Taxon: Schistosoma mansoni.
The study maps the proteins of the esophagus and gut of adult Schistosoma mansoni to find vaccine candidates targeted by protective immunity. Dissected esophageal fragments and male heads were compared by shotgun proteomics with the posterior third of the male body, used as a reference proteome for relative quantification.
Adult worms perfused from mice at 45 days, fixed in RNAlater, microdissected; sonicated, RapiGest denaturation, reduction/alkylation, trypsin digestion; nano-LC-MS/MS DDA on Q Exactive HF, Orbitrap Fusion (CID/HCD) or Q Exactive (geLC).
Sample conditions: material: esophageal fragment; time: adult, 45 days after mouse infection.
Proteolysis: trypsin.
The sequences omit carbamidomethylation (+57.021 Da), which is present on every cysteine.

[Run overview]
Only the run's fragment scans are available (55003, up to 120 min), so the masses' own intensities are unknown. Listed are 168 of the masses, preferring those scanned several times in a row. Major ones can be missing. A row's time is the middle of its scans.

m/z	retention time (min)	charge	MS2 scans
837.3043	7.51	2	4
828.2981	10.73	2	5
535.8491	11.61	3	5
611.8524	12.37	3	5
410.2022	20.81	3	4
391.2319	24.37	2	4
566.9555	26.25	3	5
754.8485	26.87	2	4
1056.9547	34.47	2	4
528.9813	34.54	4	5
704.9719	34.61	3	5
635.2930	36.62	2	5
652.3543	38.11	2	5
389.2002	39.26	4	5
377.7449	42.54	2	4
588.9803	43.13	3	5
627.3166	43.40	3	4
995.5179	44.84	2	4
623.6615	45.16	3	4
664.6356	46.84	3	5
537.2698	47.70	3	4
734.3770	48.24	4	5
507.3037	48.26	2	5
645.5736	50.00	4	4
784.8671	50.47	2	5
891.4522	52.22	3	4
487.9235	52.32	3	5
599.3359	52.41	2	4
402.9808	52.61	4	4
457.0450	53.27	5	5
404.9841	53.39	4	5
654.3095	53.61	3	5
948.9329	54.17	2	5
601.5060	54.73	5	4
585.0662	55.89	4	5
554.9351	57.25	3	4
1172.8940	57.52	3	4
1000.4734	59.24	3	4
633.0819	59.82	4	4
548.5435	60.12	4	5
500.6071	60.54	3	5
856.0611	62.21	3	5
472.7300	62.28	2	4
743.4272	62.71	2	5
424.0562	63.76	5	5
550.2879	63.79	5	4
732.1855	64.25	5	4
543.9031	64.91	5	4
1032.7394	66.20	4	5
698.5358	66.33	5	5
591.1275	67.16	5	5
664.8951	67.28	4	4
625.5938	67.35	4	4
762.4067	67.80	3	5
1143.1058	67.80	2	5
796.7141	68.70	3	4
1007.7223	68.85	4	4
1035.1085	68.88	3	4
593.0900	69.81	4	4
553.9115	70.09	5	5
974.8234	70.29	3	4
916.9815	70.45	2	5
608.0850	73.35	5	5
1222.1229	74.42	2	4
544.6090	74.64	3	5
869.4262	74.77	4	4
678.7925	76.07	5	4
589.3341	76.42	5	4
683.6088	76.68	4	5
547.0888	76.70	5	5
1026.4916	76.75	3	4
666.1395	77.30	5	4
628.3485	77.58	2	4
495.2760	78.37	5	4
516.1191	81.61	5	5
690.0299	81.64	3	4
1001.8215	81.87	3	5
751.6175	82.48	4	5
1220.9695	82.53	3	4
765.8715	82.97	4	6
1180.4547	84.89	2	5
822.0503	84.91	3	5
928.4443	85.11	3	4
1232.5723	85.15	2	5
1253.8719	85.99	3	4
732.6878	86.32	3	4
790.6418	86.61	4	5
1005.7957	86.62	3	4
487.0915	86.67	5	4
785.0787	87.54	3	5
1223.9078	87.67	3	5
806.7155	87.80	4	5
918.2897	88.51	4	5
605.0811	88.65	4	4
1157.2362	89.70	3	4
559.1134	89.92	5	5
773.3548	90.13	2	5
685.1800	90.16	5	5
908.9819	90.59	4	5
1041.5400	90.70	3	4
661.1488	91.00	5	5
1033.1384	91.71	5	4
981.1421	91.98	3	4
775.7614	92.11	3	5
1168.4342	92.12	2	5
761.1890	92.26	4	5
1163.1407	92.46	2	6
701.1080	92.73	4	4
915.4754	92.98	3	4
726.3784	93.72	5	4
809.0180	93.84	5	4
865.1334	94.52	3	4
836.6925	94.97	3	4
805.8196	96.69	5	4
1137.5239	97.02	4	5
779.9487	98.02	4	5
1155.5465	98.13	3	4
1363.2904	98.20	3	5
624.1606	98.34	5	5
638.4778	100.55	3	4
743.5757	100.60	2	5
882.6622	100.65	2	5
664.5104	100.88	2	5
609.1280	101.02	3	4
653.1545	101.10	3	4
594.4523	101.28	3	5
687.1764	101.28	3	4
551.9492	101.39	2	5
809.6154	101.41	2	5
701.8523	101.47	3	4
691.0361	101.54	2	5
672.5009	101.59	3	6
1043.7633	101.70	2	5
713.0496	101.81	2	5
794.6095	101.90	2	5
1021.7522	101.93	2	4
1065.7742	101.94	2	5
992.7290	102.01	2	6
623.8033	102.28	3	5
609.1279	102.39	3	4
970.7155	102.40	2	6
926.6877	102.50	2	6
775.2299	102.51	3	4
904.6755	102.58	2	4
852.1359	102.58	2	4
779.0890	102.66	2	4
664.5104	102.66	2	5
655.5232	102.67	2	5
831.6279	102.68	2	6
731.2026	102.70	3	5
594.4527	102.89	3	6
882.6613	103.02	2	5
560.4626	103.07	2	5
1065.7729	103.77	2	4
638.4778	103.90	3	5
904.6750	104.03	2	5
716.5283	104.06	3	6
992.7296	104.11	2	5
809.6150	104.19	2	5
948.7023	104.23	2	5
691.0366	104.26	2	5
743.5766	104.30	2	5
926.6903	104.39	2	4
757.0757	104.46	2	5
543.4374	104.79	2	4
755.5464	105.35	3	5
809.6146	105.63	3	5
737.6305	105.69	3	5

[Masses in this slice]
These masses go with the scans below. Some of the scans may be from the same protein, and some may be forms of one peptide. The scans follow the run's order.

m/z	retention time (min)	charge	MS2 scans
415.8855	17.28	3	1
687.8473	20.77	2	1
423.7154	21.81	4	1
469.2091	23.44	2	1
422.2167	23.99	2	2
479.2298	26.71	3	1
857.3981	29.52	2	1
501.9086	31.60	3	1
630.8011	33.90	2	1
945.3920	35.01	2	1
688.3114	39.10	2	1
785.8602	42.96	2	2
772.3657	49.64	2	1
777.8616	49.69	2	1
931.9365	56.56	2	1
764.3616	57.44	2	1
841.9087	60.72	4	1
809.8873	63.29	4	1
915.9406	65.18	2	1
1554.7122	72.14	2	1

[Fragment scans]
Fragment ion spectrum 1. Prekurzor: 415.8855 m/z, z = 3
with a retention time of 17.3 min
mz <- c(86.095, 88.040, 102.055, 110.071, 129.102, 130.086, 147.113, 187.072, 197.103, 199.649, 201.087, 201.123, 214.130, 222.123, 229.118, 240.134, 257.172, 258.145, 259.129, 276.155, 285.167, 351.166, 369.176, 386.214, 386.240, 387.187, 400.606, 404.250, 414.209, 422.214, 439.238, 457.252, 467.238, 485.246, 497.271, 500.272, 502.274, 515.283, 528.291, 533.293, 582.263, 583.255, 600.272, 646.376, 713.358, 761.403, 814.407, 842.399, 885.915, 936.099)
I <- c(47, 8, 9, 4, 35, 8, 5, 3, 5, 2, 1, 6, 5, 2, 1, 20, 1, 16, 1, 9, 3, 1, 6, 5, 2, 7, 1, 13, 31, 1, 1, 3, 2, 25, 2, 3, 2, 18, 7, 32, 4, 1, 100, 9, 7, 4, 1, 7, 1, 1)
Peptide: GRAEADIEKEK 0.99
Identified fragments: 600.27 = b_6; 86.10 = immonium L/I; 129.10 = y_1-H2O; 533.29 = y_4; 414.21 = b_4; 485.25 = b_5; 515.28 = y_4-H2O; 258.15 = y_2-H2O; 404.25 = y_3; 276.16 = y_2; 102.06 = immonium E; 646.38 = y_5; 130.09 = y_1-NH3; 88.04 = immonium D; 387.19 = EKE internal; 713.36 = b_7; 842.40 = b_8; 201.12 = DI-CO internal; 369.18 = EKE-H2O internal; 147.11 = y_1; 386.21 = a_4; 197.10 = b_2-NH3; 214.13 = b_2; 761.40 = y_6; 582.26 = b_6-H2O; 187.07 = AD internal; 457.25 = a_5; 285.17 = b_3; 500.27 = IEKE internal; 386.24 = y_3-H2O; 467.24 = b_5-H2O; 814.41 = a_8; 257.17 = a_3; 259.13 = y_2-NH3; 229.12 = DI internal; 201.09 = AE internal

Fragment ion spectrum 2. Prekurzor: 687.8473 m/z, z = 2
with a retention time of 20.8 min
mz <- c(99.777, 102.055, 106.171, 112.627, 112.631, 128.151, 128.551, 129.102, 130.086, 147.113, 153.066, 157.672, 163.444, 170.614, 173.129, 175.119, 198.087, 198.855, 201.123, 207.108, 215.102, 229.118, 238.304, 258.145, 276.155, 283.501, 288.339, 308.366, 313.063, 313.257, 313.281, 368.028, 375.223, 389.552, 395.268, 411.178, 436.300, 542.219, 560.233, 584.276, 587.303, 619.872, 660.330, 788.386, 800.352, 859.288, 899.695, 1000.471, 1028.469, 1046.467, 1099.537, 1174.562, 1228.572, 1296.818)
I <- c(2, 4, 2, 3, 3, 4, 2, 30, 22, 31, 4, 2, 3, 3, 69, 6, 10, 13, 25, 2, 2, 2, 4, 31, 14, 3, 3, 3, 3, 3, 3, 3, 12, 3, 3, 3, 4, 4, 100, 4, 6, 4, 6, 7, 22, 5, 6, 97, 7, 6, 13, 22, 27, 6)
Peptide: SLSESRQPDVEK 0.99
Identified fragments: 1000.47 = b_9; 173.13 = a_2; 147.11 = y_1; 258.15 = y_2-H2O; 129.10 = y_1-H2O; 1228.57 = b_11; 201.12 = b_2; 130.09 = y_1-NH3; 1174.56 = y_10; 276.16 = y_2; 1099.54 = b_10; 375.22 = y_3; 788.39 = b_7; 660.33 = b_6; 587.30 = y_5; 102.06 = immonium E; 229.12 = VE internal; 215.10 = DV internal

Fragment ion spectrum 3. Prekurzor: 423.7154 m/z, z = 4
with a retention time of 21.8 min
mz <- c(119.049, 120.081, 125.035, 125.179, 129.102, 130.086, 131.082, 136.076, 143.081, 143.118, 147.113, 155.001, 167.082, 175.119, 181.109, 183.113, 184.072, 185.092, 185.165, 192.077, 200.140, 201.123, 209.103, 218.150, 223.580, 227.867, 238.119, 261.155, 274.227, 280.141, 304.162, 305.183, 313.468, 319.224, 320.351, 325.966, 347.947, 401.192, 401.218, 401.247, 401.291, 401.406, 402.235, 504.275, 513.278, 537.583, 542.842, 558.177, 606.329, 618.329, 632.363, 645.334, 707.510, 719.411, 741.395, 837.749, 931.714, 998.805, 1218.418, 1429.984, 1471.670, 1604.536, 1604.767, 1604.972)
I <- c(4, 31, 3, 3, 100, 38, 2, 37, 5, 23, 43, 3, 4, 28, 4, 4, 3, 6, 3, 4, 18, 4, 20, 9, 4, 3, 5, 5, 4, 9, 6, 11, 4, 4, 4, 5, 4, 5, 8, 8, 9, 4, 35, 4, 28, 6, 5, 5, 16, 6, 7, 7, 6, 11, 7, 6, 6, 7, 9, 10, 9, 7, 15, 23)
Peptide: AAHAFEKKEDYPSAK 0.90
Identified fragments: 129.10 = y_1-H2O; 147.11 = y_1; 130.09 = y_1-NH3; 136.08 = immonium Y; 402.24 = y_4; 120.08 = immonium F; 200.14 = y_2-H2O; 305.18 = y_3; 218.15 = y_2; 280.14 = b_3; 143.08 = b_2; 201.12 = y_2-NH3

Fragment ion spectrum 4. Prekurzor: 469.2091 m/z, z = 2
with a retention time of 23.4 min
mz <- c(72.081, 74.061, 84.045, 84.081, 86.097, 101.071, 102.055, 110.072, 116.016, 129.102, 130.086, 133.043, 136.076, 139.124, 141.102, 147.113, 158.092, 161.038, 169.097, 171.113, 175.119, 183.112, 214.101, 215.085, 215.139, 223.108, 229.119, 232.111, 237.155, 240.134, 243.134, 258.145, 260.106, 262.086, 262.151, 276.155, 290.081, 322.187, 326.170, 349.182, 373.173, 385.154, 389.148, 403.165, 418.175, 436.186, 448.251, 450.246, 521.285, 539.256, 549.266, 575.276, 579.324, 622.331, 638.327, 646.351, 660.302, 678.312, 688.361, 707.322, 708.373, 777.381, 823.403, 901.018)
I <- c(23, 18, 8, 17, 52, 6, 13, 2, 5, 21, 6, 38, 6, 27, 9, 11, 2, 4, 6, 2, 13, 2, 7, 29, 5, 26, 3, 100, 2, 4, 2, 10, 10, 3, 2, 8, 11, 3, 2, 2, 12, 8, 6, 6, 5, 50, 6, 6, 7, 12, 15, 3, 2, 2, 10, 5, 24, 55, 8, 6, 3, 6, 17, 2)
Peptide: CVEICEK 0.99
Identified fragments: 232.11 = a_2; 678.31 = y_5; 86.10 = immonium L/I; 436.19 = y_3; 133.04 = a_1; 660.30 = y_5-H2O; 72.08 = immonium V; 129.10 = y_1-H2O; 84.08 = immonium K-NH3; 549.27 = y_4; 102.06 = immonium E; 290.08 = CE internal; 147.11 = y_1; 258.15 = y_2-H2O; 260.11 = b_2; 84.05 = immonium E-H2O; 385.15 = EIC-H2O internal; 276.16 = y_2; 777.38 = y_6; 389.15 = b_3; 403.17 = EIC internal; 130.09 = y_1-NH3; 418.18 = y_3-H2O; 215.14 = EI-CO internal; 229.12 = VE internal; 262.09 = CE-CO internal; 243.13 = EI internal

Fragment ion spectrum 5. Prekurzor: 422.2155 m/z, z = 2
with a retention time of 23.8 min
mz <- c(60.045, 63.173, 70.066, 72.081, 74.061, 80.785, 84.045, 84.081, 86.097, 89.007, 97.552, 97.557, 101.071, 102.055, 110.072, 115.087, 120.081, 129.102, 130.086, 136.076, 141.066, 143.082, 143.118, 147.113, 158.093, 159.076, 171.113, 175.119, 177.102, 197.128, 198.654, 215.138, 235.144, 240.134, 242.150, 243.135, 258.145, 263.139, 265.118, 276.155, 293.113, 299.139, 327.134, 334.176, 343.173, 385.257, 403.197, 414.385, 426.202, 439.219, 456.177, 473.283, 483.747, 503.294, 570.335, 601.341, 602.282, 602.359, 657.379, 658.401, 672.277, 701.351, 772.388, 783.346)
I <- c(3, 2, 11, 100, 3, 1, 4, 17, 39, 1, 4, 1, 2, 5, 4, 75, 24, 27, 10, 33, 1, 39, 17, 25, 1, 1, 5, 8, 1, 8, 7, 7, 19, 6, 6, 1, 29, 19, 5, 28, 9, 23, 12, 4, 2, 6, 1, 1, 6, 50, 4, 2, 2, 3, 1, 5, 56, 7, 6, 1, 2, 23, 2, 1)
Peptide: AAVYYEK 0.99
Identified fragments: 72.08 = immonium V; 115.09 = a_2; 602.28 = y_4; 439.22 = y_3; 143.08 = b_2; 136.08 = immonium Y; 258.15 = y_2-H2O; 276.16 = y_2; 129.10 = y_1-H2O; 147.11 = y_1; 701.35 = y_5; 299.14 = YY-CO internal; 263.14 = VY internal; 235.14 = VY-CO internal; 143.12 = AV-CO internal; 84.08 = immonium K-NH3; 327.13 = YY internal; 130.09 = y_1-NH3; 293.11 = YE internal; 426.20 = VYY internal; 242.15 = b_3; 265.12 = YE-CO internal; 171.11 = AV internal; 102.06 = immonium E; 84.05 = immonium E-H2O; 334.18 = AVY internal; 456.18 = YYE internal; 772.39 = y_6

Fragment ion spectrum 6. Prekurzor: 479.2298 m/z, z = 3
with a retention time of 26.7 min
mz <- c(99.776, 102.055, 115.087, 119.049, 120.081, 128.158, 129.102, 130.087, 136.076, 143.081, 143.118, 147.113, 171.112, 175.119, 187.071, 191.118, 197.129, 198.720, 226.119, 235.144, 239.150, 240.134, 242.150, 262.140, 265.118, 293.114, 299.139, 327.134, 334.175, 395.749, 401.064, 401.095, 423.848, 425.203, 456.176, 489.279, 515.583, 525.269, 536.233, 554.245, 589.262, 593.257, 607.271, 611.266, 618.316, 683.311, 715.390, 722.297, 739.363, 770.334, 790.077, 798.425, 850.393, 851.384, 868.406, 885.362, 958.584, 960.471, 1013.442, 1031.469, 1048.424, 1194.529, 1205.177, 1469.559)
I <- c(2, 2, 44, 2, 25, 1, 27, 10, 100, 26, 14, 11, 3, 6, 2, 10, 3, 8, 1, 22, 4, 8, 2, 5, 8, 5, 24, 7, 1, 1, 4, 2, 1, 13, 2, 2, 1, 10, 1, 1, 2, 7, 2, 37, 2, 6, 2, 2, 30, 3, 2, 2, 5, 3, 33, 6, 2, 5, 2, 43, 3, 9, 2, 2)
Against scan 5, the neutral mass is about 592.25 Da heavier. Recurring here: that scan's b_2, b_3 and y_1. Moved by the same mass: that scan's y_2 to 868.41 (y_7 here), y_3 to 1031.47 (y_8 here), y_4 to 1194.53 (y_9 here).
Peptide: AAVYYEKGEYDK 0.99
Identified fragments: 136.08 = immonium Y; 115.09 = a_2; 1031.47 = y_8; 611.27 = y_5; 868.41 = y_7; 739.36 = y_6; 129.10 = y_1-H2O; 143.08 = b_2; 299.14 = YY-CO internal; 143.12 = AV-CO internal; 425.20 = y_3; 147.11 = y_1; 130.09 = y_1-NH3; 1194.53 = y_9; 265.12 = YE-CO internal; 593.26 = y_5-H2O; 327.13 = YY internal; 262.14 = y_2; 850.39 = y_7-H2O; 293.11 = YE internal; 851.38 = y_7-NH3; 171.11 = AV internal; 242.15 = b_3; 187.07 = GE internal; 589.26 = y_9-NH3²⁺; 102.06 = immonium E; 456.18 = YYE internal; 536.23 = y_4-H2O; 334.18 = AVY internal; 554.25 = y_4

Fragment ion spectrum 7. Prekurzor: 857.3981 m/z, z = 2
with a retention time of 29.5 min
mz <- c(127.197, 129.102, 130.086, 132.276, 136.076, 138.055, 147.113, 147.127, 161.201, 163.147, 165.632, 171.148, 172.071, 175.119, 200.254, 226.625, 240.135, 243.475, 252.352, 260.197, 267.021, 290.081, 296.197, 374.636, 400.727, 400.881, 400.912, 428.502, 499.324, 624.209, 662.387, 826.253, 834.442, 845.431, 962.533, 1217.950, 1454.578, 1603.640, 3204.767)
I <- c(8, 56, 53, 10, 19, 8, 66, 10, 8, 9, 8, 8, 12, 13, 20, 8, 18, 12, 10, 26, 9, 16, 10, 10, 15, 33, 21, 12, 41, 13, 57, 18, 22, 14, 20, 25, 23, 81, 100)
Peptide: GNECYQKGDYPAAIK 0.99
Identified fragments: 147.11 = y_1; 662.39 = y_6; 129.10 = y_1-H2O; 130.09 = y_1-NH3; 499.32 = y_5; 260.20 = y_2; 834.44 = y_8; 962.53 = y_9; 136.08 = immonium Y; 240.14 = PAA internal; 624.21 = b_5; 172.07 = b_2

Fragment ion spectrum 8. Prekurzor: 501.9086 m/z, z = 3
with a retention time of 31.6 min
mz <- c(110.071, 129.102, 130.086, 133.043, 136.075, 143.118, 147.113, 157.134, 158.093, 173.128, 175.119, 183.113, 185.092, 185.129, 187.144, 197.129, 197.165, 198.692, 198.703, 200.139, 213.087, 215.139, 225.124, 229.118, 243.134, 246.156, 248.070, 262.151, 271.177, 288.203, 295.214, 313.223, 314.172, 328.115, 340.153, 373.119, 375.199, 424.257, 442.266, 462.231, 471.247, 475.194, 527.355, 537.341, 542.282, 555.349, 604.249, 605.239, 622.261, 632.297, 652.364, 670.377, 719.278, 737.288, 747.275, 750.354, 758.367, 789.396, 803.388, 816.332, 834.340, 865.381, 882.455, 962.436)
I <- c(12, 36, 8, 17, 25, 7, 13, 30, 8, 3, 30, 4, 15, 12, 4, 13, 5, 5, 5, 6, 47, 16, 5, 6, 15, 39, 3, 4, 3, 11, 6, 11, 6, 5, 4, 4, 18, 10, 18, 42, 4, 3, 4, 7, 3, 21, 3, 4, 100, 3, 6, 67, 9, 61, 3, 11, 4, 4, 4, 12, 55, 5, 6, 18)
Peptide: KALELDPDCSEAR 0.99
Identified fragments: 622.26 = y_5; 670.38 = b_6; 737.29 = y_6; 834.34 = y_7; 213.09 = DP internal; 462.23 = y_4; 246.16 = y_2; 175.12 = y_1; 157.13 = AL-CO internal; 555.35 = b_5; 442.27 = b_4; 375.20 = y_3; 133.04 = immonium C(cam); 215.14 = LE-CO internal; 243.13 = LE internal; 185.09 = DP-CO internal; 816.33 = y_7-H2O; 185.13 = AL internal; 313.22 = b_3; 424.26 = b_4-H2O; 719.28 = y_6-H2O; 158.09 = y_1-NH3; 537.34 = b_5-H2O; 314.17 = ALE internal; 652.36 = b_6-H2O; 200.14 = b_2; 229.12 = LD internal; 882.46 = b_8; 295.21 = b_3-H2O; 328.12 = DPD internal; 225.12 = LE-H2O internal; 605.24 = y_5-NH3; 527.36 = a_5; 471.25 = LELD internal; 373.12 = PDC internal; 183.11 = b_2-NH3; 604.25 = y_5-H2O; 248.07 = CS internal

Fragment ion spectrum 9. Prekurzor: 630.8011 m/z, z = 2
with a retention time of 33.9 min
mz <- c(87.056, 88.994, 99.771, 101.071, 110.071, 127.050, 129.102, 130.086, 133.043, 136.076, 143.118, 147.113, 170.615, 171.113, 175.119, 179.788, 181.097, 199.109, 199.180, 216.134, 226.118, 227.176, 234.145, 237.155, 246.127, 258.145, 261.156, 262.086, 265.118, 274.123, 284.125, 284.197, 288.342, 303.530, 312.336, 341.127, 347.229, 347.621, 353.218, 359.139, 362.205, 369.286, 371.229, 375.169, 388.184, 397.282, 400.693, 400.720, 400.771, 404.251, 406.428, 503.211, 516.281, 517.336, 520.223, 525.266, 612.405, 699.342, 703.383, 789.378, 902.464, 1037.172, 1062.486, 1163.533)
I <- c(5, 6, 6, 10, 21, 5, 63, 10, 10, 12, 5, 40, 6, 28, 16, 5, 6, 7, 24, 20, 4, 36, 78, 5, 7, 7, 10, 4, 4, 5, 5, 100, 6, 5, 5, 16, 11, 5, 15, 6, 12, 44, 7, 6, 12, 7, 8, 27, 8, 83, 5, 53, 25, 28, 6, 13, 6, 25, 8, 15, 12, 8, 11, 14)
Peptide: PTCITYYTNK 0.99
Identified fragments: 129.10 = y_1-H2O; 147.11 = y_1; 171.11 = a_2; 341.13 = b_3-H2O; 789.38 = y_6; 1163.53 = y_9; 525.27 = y_4; 902.46 = y_7; 136.08 = immonium Y; 362.21 = y_3; 1062.49 = y_8; 261.16 = y_2; 133.04 = immonium C(cam); 130.09 = y_1-NH3; 199.11 = b_2; 359.14 = b_3; 181.10 = b_2-H2O; 87.06 = immonium N

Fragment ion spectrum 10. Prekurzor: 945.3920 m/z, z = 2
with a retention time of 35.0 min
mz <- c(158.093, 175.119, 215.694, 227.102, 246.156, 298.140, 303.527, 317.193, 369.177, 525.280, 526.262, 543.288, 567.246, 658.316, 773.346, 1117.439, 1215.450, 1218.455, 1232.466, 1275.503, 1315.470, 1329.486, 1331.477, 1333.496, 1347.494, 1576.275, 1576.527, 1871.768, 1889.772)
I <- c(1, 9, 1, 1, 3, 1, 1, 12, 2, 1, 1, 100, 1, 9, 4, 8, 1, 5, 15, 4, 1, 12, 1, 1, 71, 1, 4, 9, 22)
Peptide: EGLSQSYTNDDDPEAAR with a sodium ion in place of a proton (+21.982 Da) (unlocalised) 0.40
Identified fragments: 543.29 = y_5; 1347.49 = b_12; 1889.77 = precursor; 1232.47 = b_11; 1329.49 = b_12-H2O; 317.19 = y_3; 175.12 = y_1; 658.32 = y_6; 1117.44 = b_10; 773.35 = y_7; 246.16 = y_2; 369.18 = b_4-H2O; 525.28 = y_5-H2O; 158.09 = y_1-NH3; 526.26 = y_5-NH3; 298.14 = PEA internal; 1215.45 = b_11-NH3; 227.10 = PE internal

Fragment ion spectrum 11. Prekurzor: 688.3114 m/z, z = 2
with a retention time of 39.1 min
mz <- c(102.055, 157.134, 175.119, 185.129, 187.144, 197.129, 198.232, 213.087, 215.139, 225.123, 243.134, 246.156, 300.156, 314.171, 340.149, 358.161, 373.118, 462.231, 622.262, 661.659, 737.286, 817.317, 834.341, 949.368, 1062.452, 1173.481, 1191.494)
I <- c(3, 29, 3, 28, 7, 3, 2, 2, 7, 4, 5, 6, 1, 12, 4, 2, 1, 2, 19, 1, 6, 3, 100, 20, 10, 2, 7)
Against scan 8, this peptide measures about 128.10 Da lighter. Recurring here: scan 8's y_1, y_2, y_4, y_5, y_6 and y_7. Shifted by that mass: scan 8's b_3 to 185.13 (b_2 here), b_4 to 314.17 (b_3 here).
Peptide: ALELDPDCSEAR 0.99
Identified fragments: 834.34 = y_7; 157.13 = a_2; 185.13 = b_2; 949.37 = y_8; 622.26 = y_5; 314.17 = b_3; 1062.45 = y_9; 215.14 = LE-CO internal; 1191.49 = y_10; 737.29 = y_6; 246.16 = y_2; 243.13 = LE internal; 340.15 = ELD-H2O internal; 225.12 = LE-H2O internal; 175.12 = y_1; 817.32 = y_7-NH3; 102.06 = immonium E; 462.23 = y_4; 358.16 = ELD internal; 1173.48 = y_10-H2O; 213.09 = DP internal; 373.12 = PDC internal

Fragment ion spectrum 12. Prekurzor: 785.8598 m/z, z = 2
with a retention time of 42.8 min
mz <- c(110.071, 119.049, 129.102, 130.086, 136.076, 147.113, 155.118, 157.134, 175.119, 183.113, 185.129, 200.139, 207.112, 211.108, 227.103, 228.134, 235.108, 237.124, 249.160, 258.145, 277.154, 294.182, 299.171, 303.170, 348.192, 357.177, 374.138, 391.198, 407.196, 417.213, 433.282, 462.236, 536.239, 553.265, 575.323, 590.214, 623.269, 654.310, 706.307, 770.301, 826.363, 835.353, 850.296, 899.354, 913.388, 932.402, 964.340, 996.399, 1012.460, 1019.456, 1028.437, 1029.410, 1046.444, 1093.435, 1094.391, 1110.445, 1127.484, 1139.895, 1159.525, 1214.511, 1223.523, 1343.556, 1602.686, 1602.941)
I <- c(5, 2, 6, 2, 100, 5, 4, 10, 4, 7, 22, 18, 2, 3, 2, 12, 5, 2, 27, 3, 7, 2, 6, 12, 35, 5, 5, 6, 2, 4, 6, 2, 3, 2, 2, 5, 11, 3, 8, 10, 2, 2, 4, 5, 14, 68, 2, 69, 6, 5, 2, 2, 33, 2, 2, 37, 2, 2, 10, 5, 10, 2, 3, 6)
Peptide: LAYINPEM[+15.9949]SEMEK 0.99
Identified fragments: 136.08 = immonium Y; 996.40 = y_8; 932.40 = y_8-CH4SO; 1110.45 = y_9; 348.19 = b_3; 1046.44 = y_9-CH4SO; 249.16 = YI-CO internal; 185.13 = b_2; 623.27 = y_5; 770.30 = y_6; 157.13 = a_2; 1223.52 = y_10; 1159.53 = y_10-CH4SO; 706.31 = y_6-CH4SO; 277.15 = YI internal; 129.10 = y_1-H2O; 391.20 = YIN internal; 235.11 = AY internal; 590.21 = PEM[+15.9949]SE internal; 147.11 = y_1; 899.35 = y_7; 374.14 = PEM[+15.9949] internal; 536.24 = y_4; 258.15 = y_2-H2O; 835.35 = y_7-CH4SO; 407.20 = y_3; 462.24 = AYIN internal; 207.11 = AY-CO internal; 227.10 = PE internal; 130.09 = y_1-NH3; 575.32 = b_5
Looks chimeric with: NLESDVSGDTSGDFK (2+), giving 228.13 = b_2; 294.18 = y_2; 357.18 = b_3; 553.27 = y_5; 654.31 = y_6; 826.36 = y_8; 913.39 = y_9; 1012.46 = y_10; 1127.48 = y_11; 1214.51 = y_12; 1343.56 = y_13

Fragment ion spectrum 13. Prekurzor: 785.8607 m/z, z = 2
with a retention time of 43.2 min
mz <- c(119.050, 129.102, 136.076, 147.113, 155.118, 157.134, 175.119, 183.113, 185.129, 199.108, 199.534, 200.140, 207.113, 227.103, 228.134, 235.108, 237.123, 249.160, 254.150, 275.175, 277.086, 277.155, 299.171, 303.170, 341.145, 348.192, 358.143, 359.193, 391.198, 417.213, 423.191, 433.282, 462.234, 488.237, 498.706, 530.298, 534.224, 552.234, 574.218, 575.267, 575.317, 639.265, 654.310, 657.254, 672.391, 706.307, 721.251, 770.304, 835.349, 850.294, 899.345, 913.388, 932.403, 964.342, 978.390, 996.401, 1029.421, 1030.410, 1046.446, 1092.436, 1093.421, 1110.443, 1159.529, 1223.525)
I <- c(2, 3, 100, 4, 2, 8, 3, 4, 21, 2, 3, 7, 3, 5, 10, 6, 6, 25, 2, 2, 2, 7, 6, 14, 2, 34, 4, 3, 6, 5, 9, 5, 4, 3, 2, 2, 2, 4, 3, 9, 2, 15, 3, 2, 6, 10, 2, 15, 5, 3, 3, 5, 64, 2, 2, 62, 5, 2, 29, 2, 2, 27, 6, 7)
Same precursor as scan 12 and at about the same time. A modification may sit on another residue here, which would move the fragments between the two sites. The peaks in common include scan 12's b_3, b_5, y_1, y_6, y_7, y_8, y_9 and y_10.
Peptide: LAYINPEMSEM[+15.9949]EK 0.99
Identified fragments: 136.08 = immonium Y; 932.40 = y_8-CH4SO; 996.40 = y_8; 348.19 = b_3; 1046.45 = y_9-CH4SO; 1110.44 = y_9; 249.16 = YI-CO internal; 185.13 = b_2; 770.30 = y_6; 639.27 = y_5; 228.13 = IN internal; 706.31 = y_6-CH4SO; 423.19 = y_3; 575.27 = y_5-CH4SO; 157.13 = a_2; 277.16 = YI internal; 1223.53 = y_10; 200.14 = IN-CO internal; 1159.53 = y_10-CH4SO; 391.20 = YIN internal; 235.11 = AY internal; 227.10 = PE internal; 835.35 = y_7-CH4SO; 552.23 = y_4; 462.23 = AYIN internal; 358.14 = PEM internal; 147.11 = y_1; 899.35 = y_7; 359.19 = y_3-CH4SO; 488.24 = y_4-CH4SO; 574.22 = PEMSE internal; 129.10 = y_1-H2O; 207.11 = AY-CO internal; 1093.42 = y_9-NH3; 341.15 = NPE internal; 498.71 = y_8²⁺; 575.32 = b_5; 978.39 = y_8-H2O; 721.25 = PEMSEM[+15.9949] internal; 534.22 = y_4-H2O; 1092.44 = y_9-H2O; 277.09 = EM[+15.9949] internal; 199.11 = PE-CO internal

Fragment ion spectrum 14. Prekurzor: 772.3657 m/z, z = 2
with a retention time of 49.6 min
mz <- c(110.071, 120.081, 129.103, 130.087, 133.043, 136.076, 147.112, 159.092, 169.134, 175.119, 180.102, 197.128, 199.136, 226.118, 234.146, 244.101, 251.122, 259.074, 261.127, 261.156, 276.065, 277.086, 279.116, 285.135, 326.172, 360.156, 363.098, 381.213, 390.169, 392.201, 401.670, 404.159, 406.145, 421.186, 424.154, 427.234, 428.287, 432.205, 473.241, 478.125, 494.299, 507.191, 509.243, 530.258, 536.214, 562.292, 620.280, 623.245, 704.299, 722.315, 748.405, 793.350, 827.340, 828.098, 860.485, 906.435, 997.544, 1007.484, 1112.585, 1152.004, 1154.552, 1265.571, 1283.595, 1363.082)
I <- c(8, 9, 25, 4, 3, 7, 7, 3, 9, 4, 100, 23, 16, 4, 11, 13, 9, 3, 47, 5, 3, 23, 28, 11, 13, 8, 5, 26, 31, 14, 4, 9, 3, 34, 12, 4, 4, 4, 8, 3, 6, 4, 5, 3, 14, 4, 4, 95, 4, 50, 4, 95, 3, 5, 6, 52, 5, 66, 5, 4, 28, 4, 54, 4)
Peptide: LM[+15.9949]EFTLAVSDCNK 0.90
Identified fragments: 623.25 = y_5; 793.35 = y_7; 1007.48 = y_9; 1283.60 = y_11; 906.44 = y_8; 722.32 = y_6; 261.13 = b_2; 421.19 = y_3; 390.17 = b_3; 1154.55 = y_10; 129.10 = y_1-H2O; 277.09 = M[+15.9949]E internal; 197.13 = b_2-CH4SO; 536.21 = y_4; 326.17 = b_3-CH4SO; 424.15 = M[+15.9949]EF internal; 120.08 = immonium F; 404.16 = y_3-NH3; 473.24 = b_4-CH4SO; 147.11 = y_1; 261.16 = y_2; 363.10 = SDC internal; 130.09 = y_1-NH3; 704.30 = y_6-H2O; 620.28 = b_5-H2O; 406.15 = M[+15.9949]EF-H2O internal; 259.07 = M[+15.9949]E-H2O internal; 276.07 = DC internal; 133.04 = immonium C(cam)

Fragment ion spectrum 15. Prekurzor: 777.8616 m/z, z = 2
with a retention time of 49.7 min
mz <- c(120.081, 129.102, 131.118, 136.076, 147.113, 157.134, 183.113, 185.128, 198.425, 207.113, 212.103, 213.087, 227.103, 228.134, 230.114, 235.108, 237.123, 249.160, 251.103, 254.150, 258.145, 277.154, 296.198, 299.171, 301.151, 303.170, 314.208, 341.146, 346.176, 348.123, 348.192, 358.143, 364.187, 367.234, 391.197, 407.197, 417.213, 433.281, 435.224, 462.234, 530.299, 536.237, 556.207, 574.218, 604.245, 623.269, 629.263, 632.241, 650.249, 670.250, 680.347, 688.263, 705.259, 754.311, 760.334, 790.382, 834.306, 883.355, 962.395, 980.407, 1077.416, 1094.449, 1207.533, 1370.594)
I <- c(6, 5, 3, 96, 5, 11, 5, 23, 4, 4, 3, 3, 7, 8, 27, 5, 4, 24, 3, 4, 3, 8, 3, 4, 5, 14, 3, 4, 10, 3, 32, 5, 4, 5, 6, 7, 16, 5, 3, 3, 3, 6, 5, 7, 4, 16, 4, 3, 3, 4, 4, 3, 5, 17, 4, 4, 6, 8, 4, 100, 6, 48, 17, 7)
Compared with scan 12, the neutral mass is about 16.00 Da lighter. The peaks in common include that scan's b_2, b_3, y_1, y_3, y_4 and y_5. Shifted by that mass: scan 12's y_6 to 754.31, y_7 to 883.36, y_8 to 980.41, y_9 to 1094.45, y_10 to 1207.53.
Peptide: LAYINPEMSEMEK 0.99
Identified fragments: 980.41 = y_8; 136.08 = immonium Y; 1094.45 = y_9; 348.19 = b_3; 249.16 = YI-CO internal; 185.13 = b_2; 1207.53 = y_10; 754.31 = y_6; 623.27 = y_5; 157.13 = a_2; 228.13 = IN internal; 883.36 = y_7; 277.15 = YI internal; 407.20 = y_3; 574.22 = PEMSE internal; 227.10 = PE internal; 1370.59 = y_11; 1077.42 = y_9-NH3; 536.24 = y_4; 391.20 = YIN internal; 147.11 = y_1; 235.11 = AY internal; 358.14 = PEM internal; 705.26 = PEMSEM internal; 129.10 = y_1-H2O; 207.11 = AY-CO internal; 962.40 = y_8-H2O; 341.15 = NPE internal; 258.15 = y_2-H2O; 462.23 = AYIN internal; 212.10 = NP internal; 348.12 = EMS internal

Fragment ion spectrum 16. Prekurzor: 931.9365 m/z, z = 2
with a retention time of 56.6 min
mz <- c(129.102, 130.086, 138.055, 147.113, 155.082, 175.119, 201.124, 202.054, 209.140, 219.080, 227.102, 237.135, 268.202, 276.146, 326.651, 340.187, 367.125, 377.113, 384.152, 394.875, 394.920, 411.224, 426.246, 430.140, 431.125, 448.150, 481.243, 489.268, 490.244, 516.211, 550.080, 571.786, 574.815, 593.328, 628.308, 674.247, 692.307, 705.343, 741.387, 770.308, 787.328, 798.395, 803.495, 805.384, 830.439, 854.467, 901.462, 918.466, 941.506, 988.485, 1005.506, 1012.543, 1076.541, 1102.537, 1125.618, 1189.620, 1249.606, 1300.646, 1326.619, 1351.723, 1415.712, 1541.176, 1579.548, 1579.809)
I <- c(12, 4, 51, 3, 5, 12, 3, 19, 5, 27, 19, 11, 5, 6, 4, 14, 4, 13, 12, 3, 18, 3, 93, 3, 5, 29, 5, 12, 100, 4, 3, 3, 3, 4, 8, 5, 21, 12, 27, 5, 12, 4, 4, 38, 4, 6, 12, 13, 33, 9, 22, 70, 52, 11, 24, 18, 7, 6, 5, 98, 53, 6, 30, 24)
Peptide: AM[+15.9949]NDPEIASILSDPAM[+15.9949]R 0.99
Identified fragments: 490.24 = y_4; 1351.72 = y_13-CH4SO; 426.25 = y_4-CH4SO; 1012.54 = y_10-CH4SO; 1415.71 = y_13; 1076.54 = y_10; 805.38 = y_7; 941.51 = y_9-CH4SO; 448.15 = b_4; 219.08 = b_2; 741.39 = y_7-CH4SO; 1125.62 = y_11-CH4SO; 1005.51 = y_9; 692.31 = y_6; 1189.62 = y_11; 340.19 = PEI internal; 377.11 = M[+15.9949]ND internal; 918.47 = y_8; 175.12 = y_1; 901.46 = y_8-NH3; 787.33 = b_7; 384.15 = b_4-CH4SO; 988.49 = y_9-NH3; 628.31 = y_6-CH4SO; 854.47 = y_8-CH4SO; 1300.65 = y_12-H2O; 674.25 = b_6; 770.31 = b_7-NH3; 431.13 = b_4-NH3; 155.08 = b_2-CH4SO; 430.14 = b_4-H2O; 411.22 = PEIA internal

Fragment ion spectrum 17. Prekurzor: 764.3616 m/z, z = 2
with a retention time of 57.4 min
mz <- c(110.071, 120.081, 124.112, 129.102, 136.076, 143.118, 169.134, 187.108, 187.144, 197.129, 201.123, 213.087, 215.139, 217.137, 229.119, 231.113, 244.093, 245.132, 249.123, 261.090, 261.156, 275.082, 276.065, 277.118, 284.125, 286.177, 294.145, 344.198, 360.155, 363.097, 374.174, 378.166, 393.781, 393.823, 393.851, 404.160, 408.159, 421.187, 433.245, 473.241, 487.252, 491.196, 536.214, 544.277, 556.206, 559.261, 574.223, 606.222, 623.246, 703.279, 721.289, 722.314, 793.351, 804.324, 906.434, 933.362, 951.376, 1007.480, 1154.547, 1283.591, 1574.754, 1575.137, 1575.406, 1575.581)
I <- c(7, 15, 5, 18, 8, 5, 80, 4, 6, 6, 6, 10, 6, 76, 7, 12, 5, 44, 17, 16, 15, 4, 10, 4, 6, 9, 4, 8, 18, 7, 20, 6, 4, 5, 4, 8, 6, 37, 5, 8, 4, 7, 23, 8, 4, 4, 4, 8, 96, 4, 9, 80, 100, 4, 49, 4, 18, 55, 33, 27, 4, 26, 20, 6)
Relative to scan 14, the neutral mass is about 16.01 Da lighter. The peaks in common include scan 14's y_4, y_5, y_6, y_7, y_8, y_9, y_10 and y_11.
Peptide: LMEFTLAVSDCNK 0.99
Identified fragments: 793.35 = y_7; 623.25 = y_5; 722.31 = y_6; 217.14 = a_2; 1007.48 = y_9; 906.43 = y_8; 245.13 = b_2; 421.19 = y_3; 1154.55 = y_10; 1283.59 = y_11; 536.21 = y_4; 374.17 = b_3; 360.16 = EFT-H2O internal; 129.10 = y_1-H2O; 249.12 = FT internal; 261.09 = ME internal; 120.08 = immonium F; 261.16 = y_2; 231.11 = FT-H2O internal; 276.07 = DC internal; 286.18 = TLA internal; 606.22 = y_5-NH3; 404.16 = y_3-NH3; 363.10 = SDC internal; 215.14 = TL internal; 378.17 = EFT internal; 187.14 = TL-CO internal; 197.13 = TL-H2O internal; 408.16 = MEF internal; 433.25 = FTLA internal; 277.12 = EF internal; 187.11 = VS internal; 275.08 = CN internal

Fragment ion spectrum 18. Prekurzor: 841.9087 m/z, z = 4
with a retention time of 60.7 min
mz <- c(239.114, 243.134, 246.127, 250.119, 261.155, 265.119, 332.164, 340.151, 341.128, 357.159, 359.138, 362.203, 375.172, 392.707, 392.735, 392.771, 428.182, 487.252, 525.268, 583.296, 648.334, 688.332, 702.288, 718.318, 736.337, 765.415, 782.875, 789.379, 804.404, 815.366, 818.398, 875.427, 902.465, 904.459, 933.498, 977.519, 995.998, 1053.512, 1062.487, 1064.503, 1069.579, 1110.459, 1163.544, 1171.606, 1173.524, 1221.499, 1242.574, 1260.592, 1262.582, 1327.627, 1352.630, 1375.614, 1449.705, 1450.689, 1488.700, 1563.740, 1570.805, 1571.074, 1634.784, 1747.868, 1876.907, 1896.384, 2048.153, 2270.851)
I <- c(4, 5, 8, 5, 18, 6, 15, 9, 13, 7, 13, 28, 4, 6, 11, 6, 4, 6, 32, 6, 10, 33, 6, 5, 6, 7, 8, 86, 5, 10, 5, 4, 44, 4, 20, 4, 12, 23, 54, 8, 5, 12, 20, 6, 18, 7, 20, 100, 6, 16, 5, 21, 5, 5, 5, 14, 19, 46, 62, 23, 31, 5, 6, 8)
Compared with scan 9, this peptide measures about 2104.02 Da heavier. Shared peaks include scan 9's y_2, y_3, y_4, y_6, y_7, y_8 and y_9.
Peptide: KKDFETAITHYDNAIELDPTCITYYTNK 0.99
Identified fragments: 1260.59 = y_10; 789.38 = y_6; 1634.78 = b_14; 1062.49 = y_8; 902.47 = y_7; 688.33 = y_5; 525.27 = y_4; 1876.91 = b_16; 362.20 = y_3; 1747.87 = b_15; 1375.61 = y_11; 933.50 = b_8; 1242.57 = y_10-H2O; 1163.54 = y_9; 261.16 = y_2; 1563.74 = b_13; 359.14 = PTC internal; 341.13 = PTC-H2O internal; 648.33 = b_5; 357.16 = TCI-H2O internal; 736.34 = y_12-NH3²⁺; 1171.61 = b_10; 583.30 = b_15³⁺; 265.12 = TY internal; 1449.71 = b_12; 243.13 = IE internal; 1488.70 = y_12; 428.18 = TYY internal; 375.17 = TCI internal; 239.11 = TH internal

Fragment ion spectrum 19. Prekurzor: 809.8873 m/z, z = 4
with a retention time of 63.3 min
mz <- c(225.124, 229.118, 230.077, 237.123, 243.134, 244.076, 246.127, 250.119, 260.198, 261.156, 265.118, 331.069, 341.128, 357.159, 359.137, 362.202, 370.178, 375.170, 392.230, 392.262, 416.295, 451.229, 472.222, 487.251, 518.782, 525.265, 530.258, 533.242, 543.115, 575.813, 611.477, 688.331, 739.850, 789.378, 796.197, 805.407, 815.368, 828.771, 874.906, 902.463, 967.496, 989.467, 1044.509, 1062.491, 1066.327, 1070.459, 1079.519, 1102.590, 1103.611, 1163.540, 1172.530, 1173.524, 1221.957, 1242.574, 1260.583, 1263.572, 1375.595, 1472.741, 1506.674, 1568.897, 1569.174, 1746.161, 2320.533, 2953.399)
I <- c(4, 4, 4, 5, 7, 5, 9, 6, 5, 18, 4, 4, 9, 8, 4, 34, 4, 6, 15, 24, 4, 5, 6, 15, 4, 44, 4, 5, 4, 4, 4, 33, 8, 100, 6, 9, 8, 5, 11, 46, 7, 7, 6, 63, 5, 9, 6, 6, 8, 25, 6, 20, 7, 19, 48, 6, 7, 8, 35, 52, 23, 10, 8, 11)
Compared with scan 18, the neutral mass is about 128.09 Da lighter. Recurring here: scan 18's y_4, y_5, y_6, y_7, y_8, y_9, y_10 and y_11. Moved by the same mass: that scan's b_8 to 805.41 (b_7 here), b_14 to 1506.67 (b_13 here).
Peptide: KDFETAITHYDNAIELDPTCITYYTNK 0.99
Identified fragments: 789.38 = y_6; 1062.49 = y_8; 1260.58 = y_10; 902.46 = y_7; 525.27 = y_4; 1506.67 = b_13; 362.20 = y_3; 688.33 = y_5; 1163.54 = y_9; 1242.57 = y_10-H2O; 261.16 = y_2; 874.91 = b_15²⁺; 341.13 = PTC-H2O internal; 805.41 = b_7; 357.16 = TCI-H2O internal; 1375.60 = y_11; 243.13 = IE internal; 472.22 = PTCI internal; 1079.52 = b_19-NH3²⁺; 375.17 = TCI internal; 237.12 = TY-CO internal; 265.12 = TY internal; 229.12 = LD internal; 359.14 = PTC internal; 225.12 = IE-H2O internal; 230.08 = DN internal

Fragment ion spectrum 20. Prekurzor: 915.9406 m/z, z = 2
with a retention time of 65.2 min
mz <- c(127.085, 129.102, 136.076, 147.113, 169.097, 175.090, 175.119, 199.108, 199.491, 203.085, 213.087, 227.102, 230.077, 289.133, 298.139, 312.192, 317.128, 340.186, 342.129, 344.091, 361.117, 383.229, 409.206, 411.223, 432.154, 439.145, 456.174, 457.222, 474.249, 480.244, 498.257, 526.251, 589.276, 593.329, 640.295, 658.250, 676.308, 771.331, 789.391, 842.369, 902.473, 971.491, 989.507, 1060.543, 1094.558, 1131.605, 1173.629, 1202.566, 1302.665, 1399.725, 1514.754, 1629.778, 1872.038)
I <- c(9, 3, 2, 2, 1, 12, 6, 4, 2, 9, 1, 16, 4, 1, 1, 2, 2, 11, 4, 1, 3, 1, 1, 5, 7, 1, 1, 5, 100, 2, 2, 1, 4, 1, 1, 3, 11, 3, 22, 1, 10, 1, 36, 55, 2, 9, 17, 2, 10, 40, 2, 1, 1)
Peptide: AMNDPEIASILSDPAMR 0.99
Identified fragments: 474.25 = y_4; 1060.54 = y_10; 1399.73 = y_13; 989.51 = y_9; 789.39 = y_7; 1173.63 = y_11; 227.10 = PE internal; 175.09 = a_2; 676.31 = y_6; 340.19 = PEI internal; 1302.67 = y_12; 902.47 = y_8; 203.09 = b_2; 432.15 = b_4; 175.12 = y_1; 457.22 = y_4-NH3; 411.22 = PEIA internal; 342.13 = DPE internal; 589.28 = y_5; 230.08 = ND internal; 199.11 = PE-CO internal; 771.33 = b_7; 658.25 = b_6; 361.12 = MND internal; 317.13 = b_3; 1514.75 = y_14; 498.26 = PEIAS internal; 456.17 = NDPE internal; 213.09 = DP internal; 971.49 = y_9-H2O; 842.37 = b_8; 289.13 = a_3; 169.10 = PA internal

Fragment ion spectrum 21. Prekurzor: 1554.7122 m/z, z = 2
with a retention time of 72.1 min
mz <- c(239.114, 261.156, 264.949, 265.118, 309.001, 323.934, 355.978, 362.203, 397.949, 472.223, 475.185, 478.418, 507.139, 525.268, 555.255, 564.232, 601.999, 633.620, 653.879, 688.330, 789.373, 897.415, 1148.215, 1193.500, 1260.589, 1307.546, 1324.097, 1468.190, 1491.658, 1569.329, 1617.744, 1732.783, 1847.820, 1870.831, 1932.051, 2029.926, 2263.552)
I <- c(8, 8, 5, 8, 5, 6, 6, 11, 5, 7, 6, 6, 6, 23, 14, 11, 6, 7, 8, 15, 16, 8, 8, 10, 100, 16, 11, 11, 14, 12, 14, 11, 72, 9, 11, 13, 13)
Relative to scan 19, this peptide measures about 128.11 Da lighter. The peaks in common include that scan's y_2, y_3, y_4, y_5, y_6 and y_10.
Peptide: DFETAITHYDNAIELDPTCITYYTNK 0.90
Identified fragments: 1260.59 = y_10; 525.27 = y_4; 789.37 = y_6; 1307.55 = b_11; 688.33 = y_5; 1617.74 = y_13; 1491.66 = b_13; 2029.93 = b_18-NH3; 564.23 = b_5; 362.20 = y_3; 1193.50 = b_10; 261.16 = y_2; 265.12 = TY internal; 897.42 = b_8-H2O; 239.11 = TH internal; 472.22 = PTCI internal; 475.19 = b_4-H2O

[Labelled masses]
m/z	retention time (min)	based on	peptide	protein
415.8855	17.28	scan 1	GRAEADIEKEK	Stress-induced-phosphoprotein 1 (G4VPU9)
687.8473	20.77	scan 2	SLSESRQPDVEK	Stress-induced-phosphoprotein 1 (G4VPU9)
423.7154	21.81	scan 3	AAHAFEKKEDYPSAK	Stress-induced-phosphoprotein 1 (G4VPU9)
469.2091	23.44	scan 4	CVEICEK	Stress-induced-phosphoprotein 1 (G4VPU9)
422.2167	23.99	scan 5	AAVYYEK	Stress-induced-phosphoprotein 1 (G4VPU9)
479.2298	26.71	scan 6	AAVYYEKGEYDK	Stress-induced-phosphoprotein 1 (G4VPU9)
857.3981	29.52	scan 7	GNECYQKGDYPAAIK	Stress-induced-phosphoprotein 1 (G4VPU9)
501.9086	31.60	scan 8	KALELDPDCSEAR	Stress-induced-phosphoprotein 1 (G4VPU9)
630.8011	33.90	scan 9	PTCITYYTNK	Stress-induced-phosphoprotein 1 (G4VPU9)
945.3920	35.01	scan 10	EGLSQSYTNDDDPEAAR with a sodium ion in place of a proton (+21.982 Da); the site is not settled (only a guess)	Stress-induced-phosphoprotein 1 (G4VPU9), if the peptide is right
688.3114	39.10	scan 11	ALELDPDCSEAR	Stress-induced-phosphoprotein 1 (G4VPU9)
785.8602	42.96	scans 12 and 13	LAYINPEM[+15.9949]SEMEK	Stress-induced-phosphoprotein 1 (G4VPU9)
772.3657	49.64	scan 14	LM[+15.9949]EFTLAVSDCNK	Stress-induced-phosphoprotein 1 (G4VPU9)
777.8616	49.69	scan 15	LAYINPEMSEMEK	Stress-induced-phosphoprotein 1 (G4VPU9)
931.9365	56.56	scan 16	AM[+15.9949]NDPEIASILSDPAM[+15.9949]R	Stress-induced-phosphoprotein 1 (G4VPU9)
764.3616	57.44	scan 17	LMEFTLAVSDCNK	Stress-induced-phosphoprotein 1 (G4VPU9)
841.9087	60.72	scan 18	KKDFETAITHYDNAIELDPTCITYYTNK	Stress-induced-phosphoprotein 1 (G4VPU9)
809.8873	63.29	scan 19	KDFETAITHYDNAIELDPTCITYYTNK	Stress-induced-phosphoprotein 1 (G4VPU9)
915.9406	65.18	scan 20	AMNDPEIASILSDPAMR	Stress-induced-phosphoprotein 1 (G4VPU9)
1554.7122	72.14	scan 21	DFETAITHYDNAIELDPTCITYYTNK	Stress-induced-phosphoprotein 1 (G4VPU9)

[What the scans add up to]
- Scans 1, 2, 3, 4, 5, 6, 7, 8, 9, 11, 12, 13, 14, 15, 16, 17, 18, 19, 20 and 21: 16 peptides of Stress-induced-phosphoprotein 1 (G4VPU9). These scans cover residues 2-12, 19-65, 87-101, 107-118, 133-145, 148-162, 188-200, 234-246 and 266-282 of its 319 residues. Scan 10 may belong here too.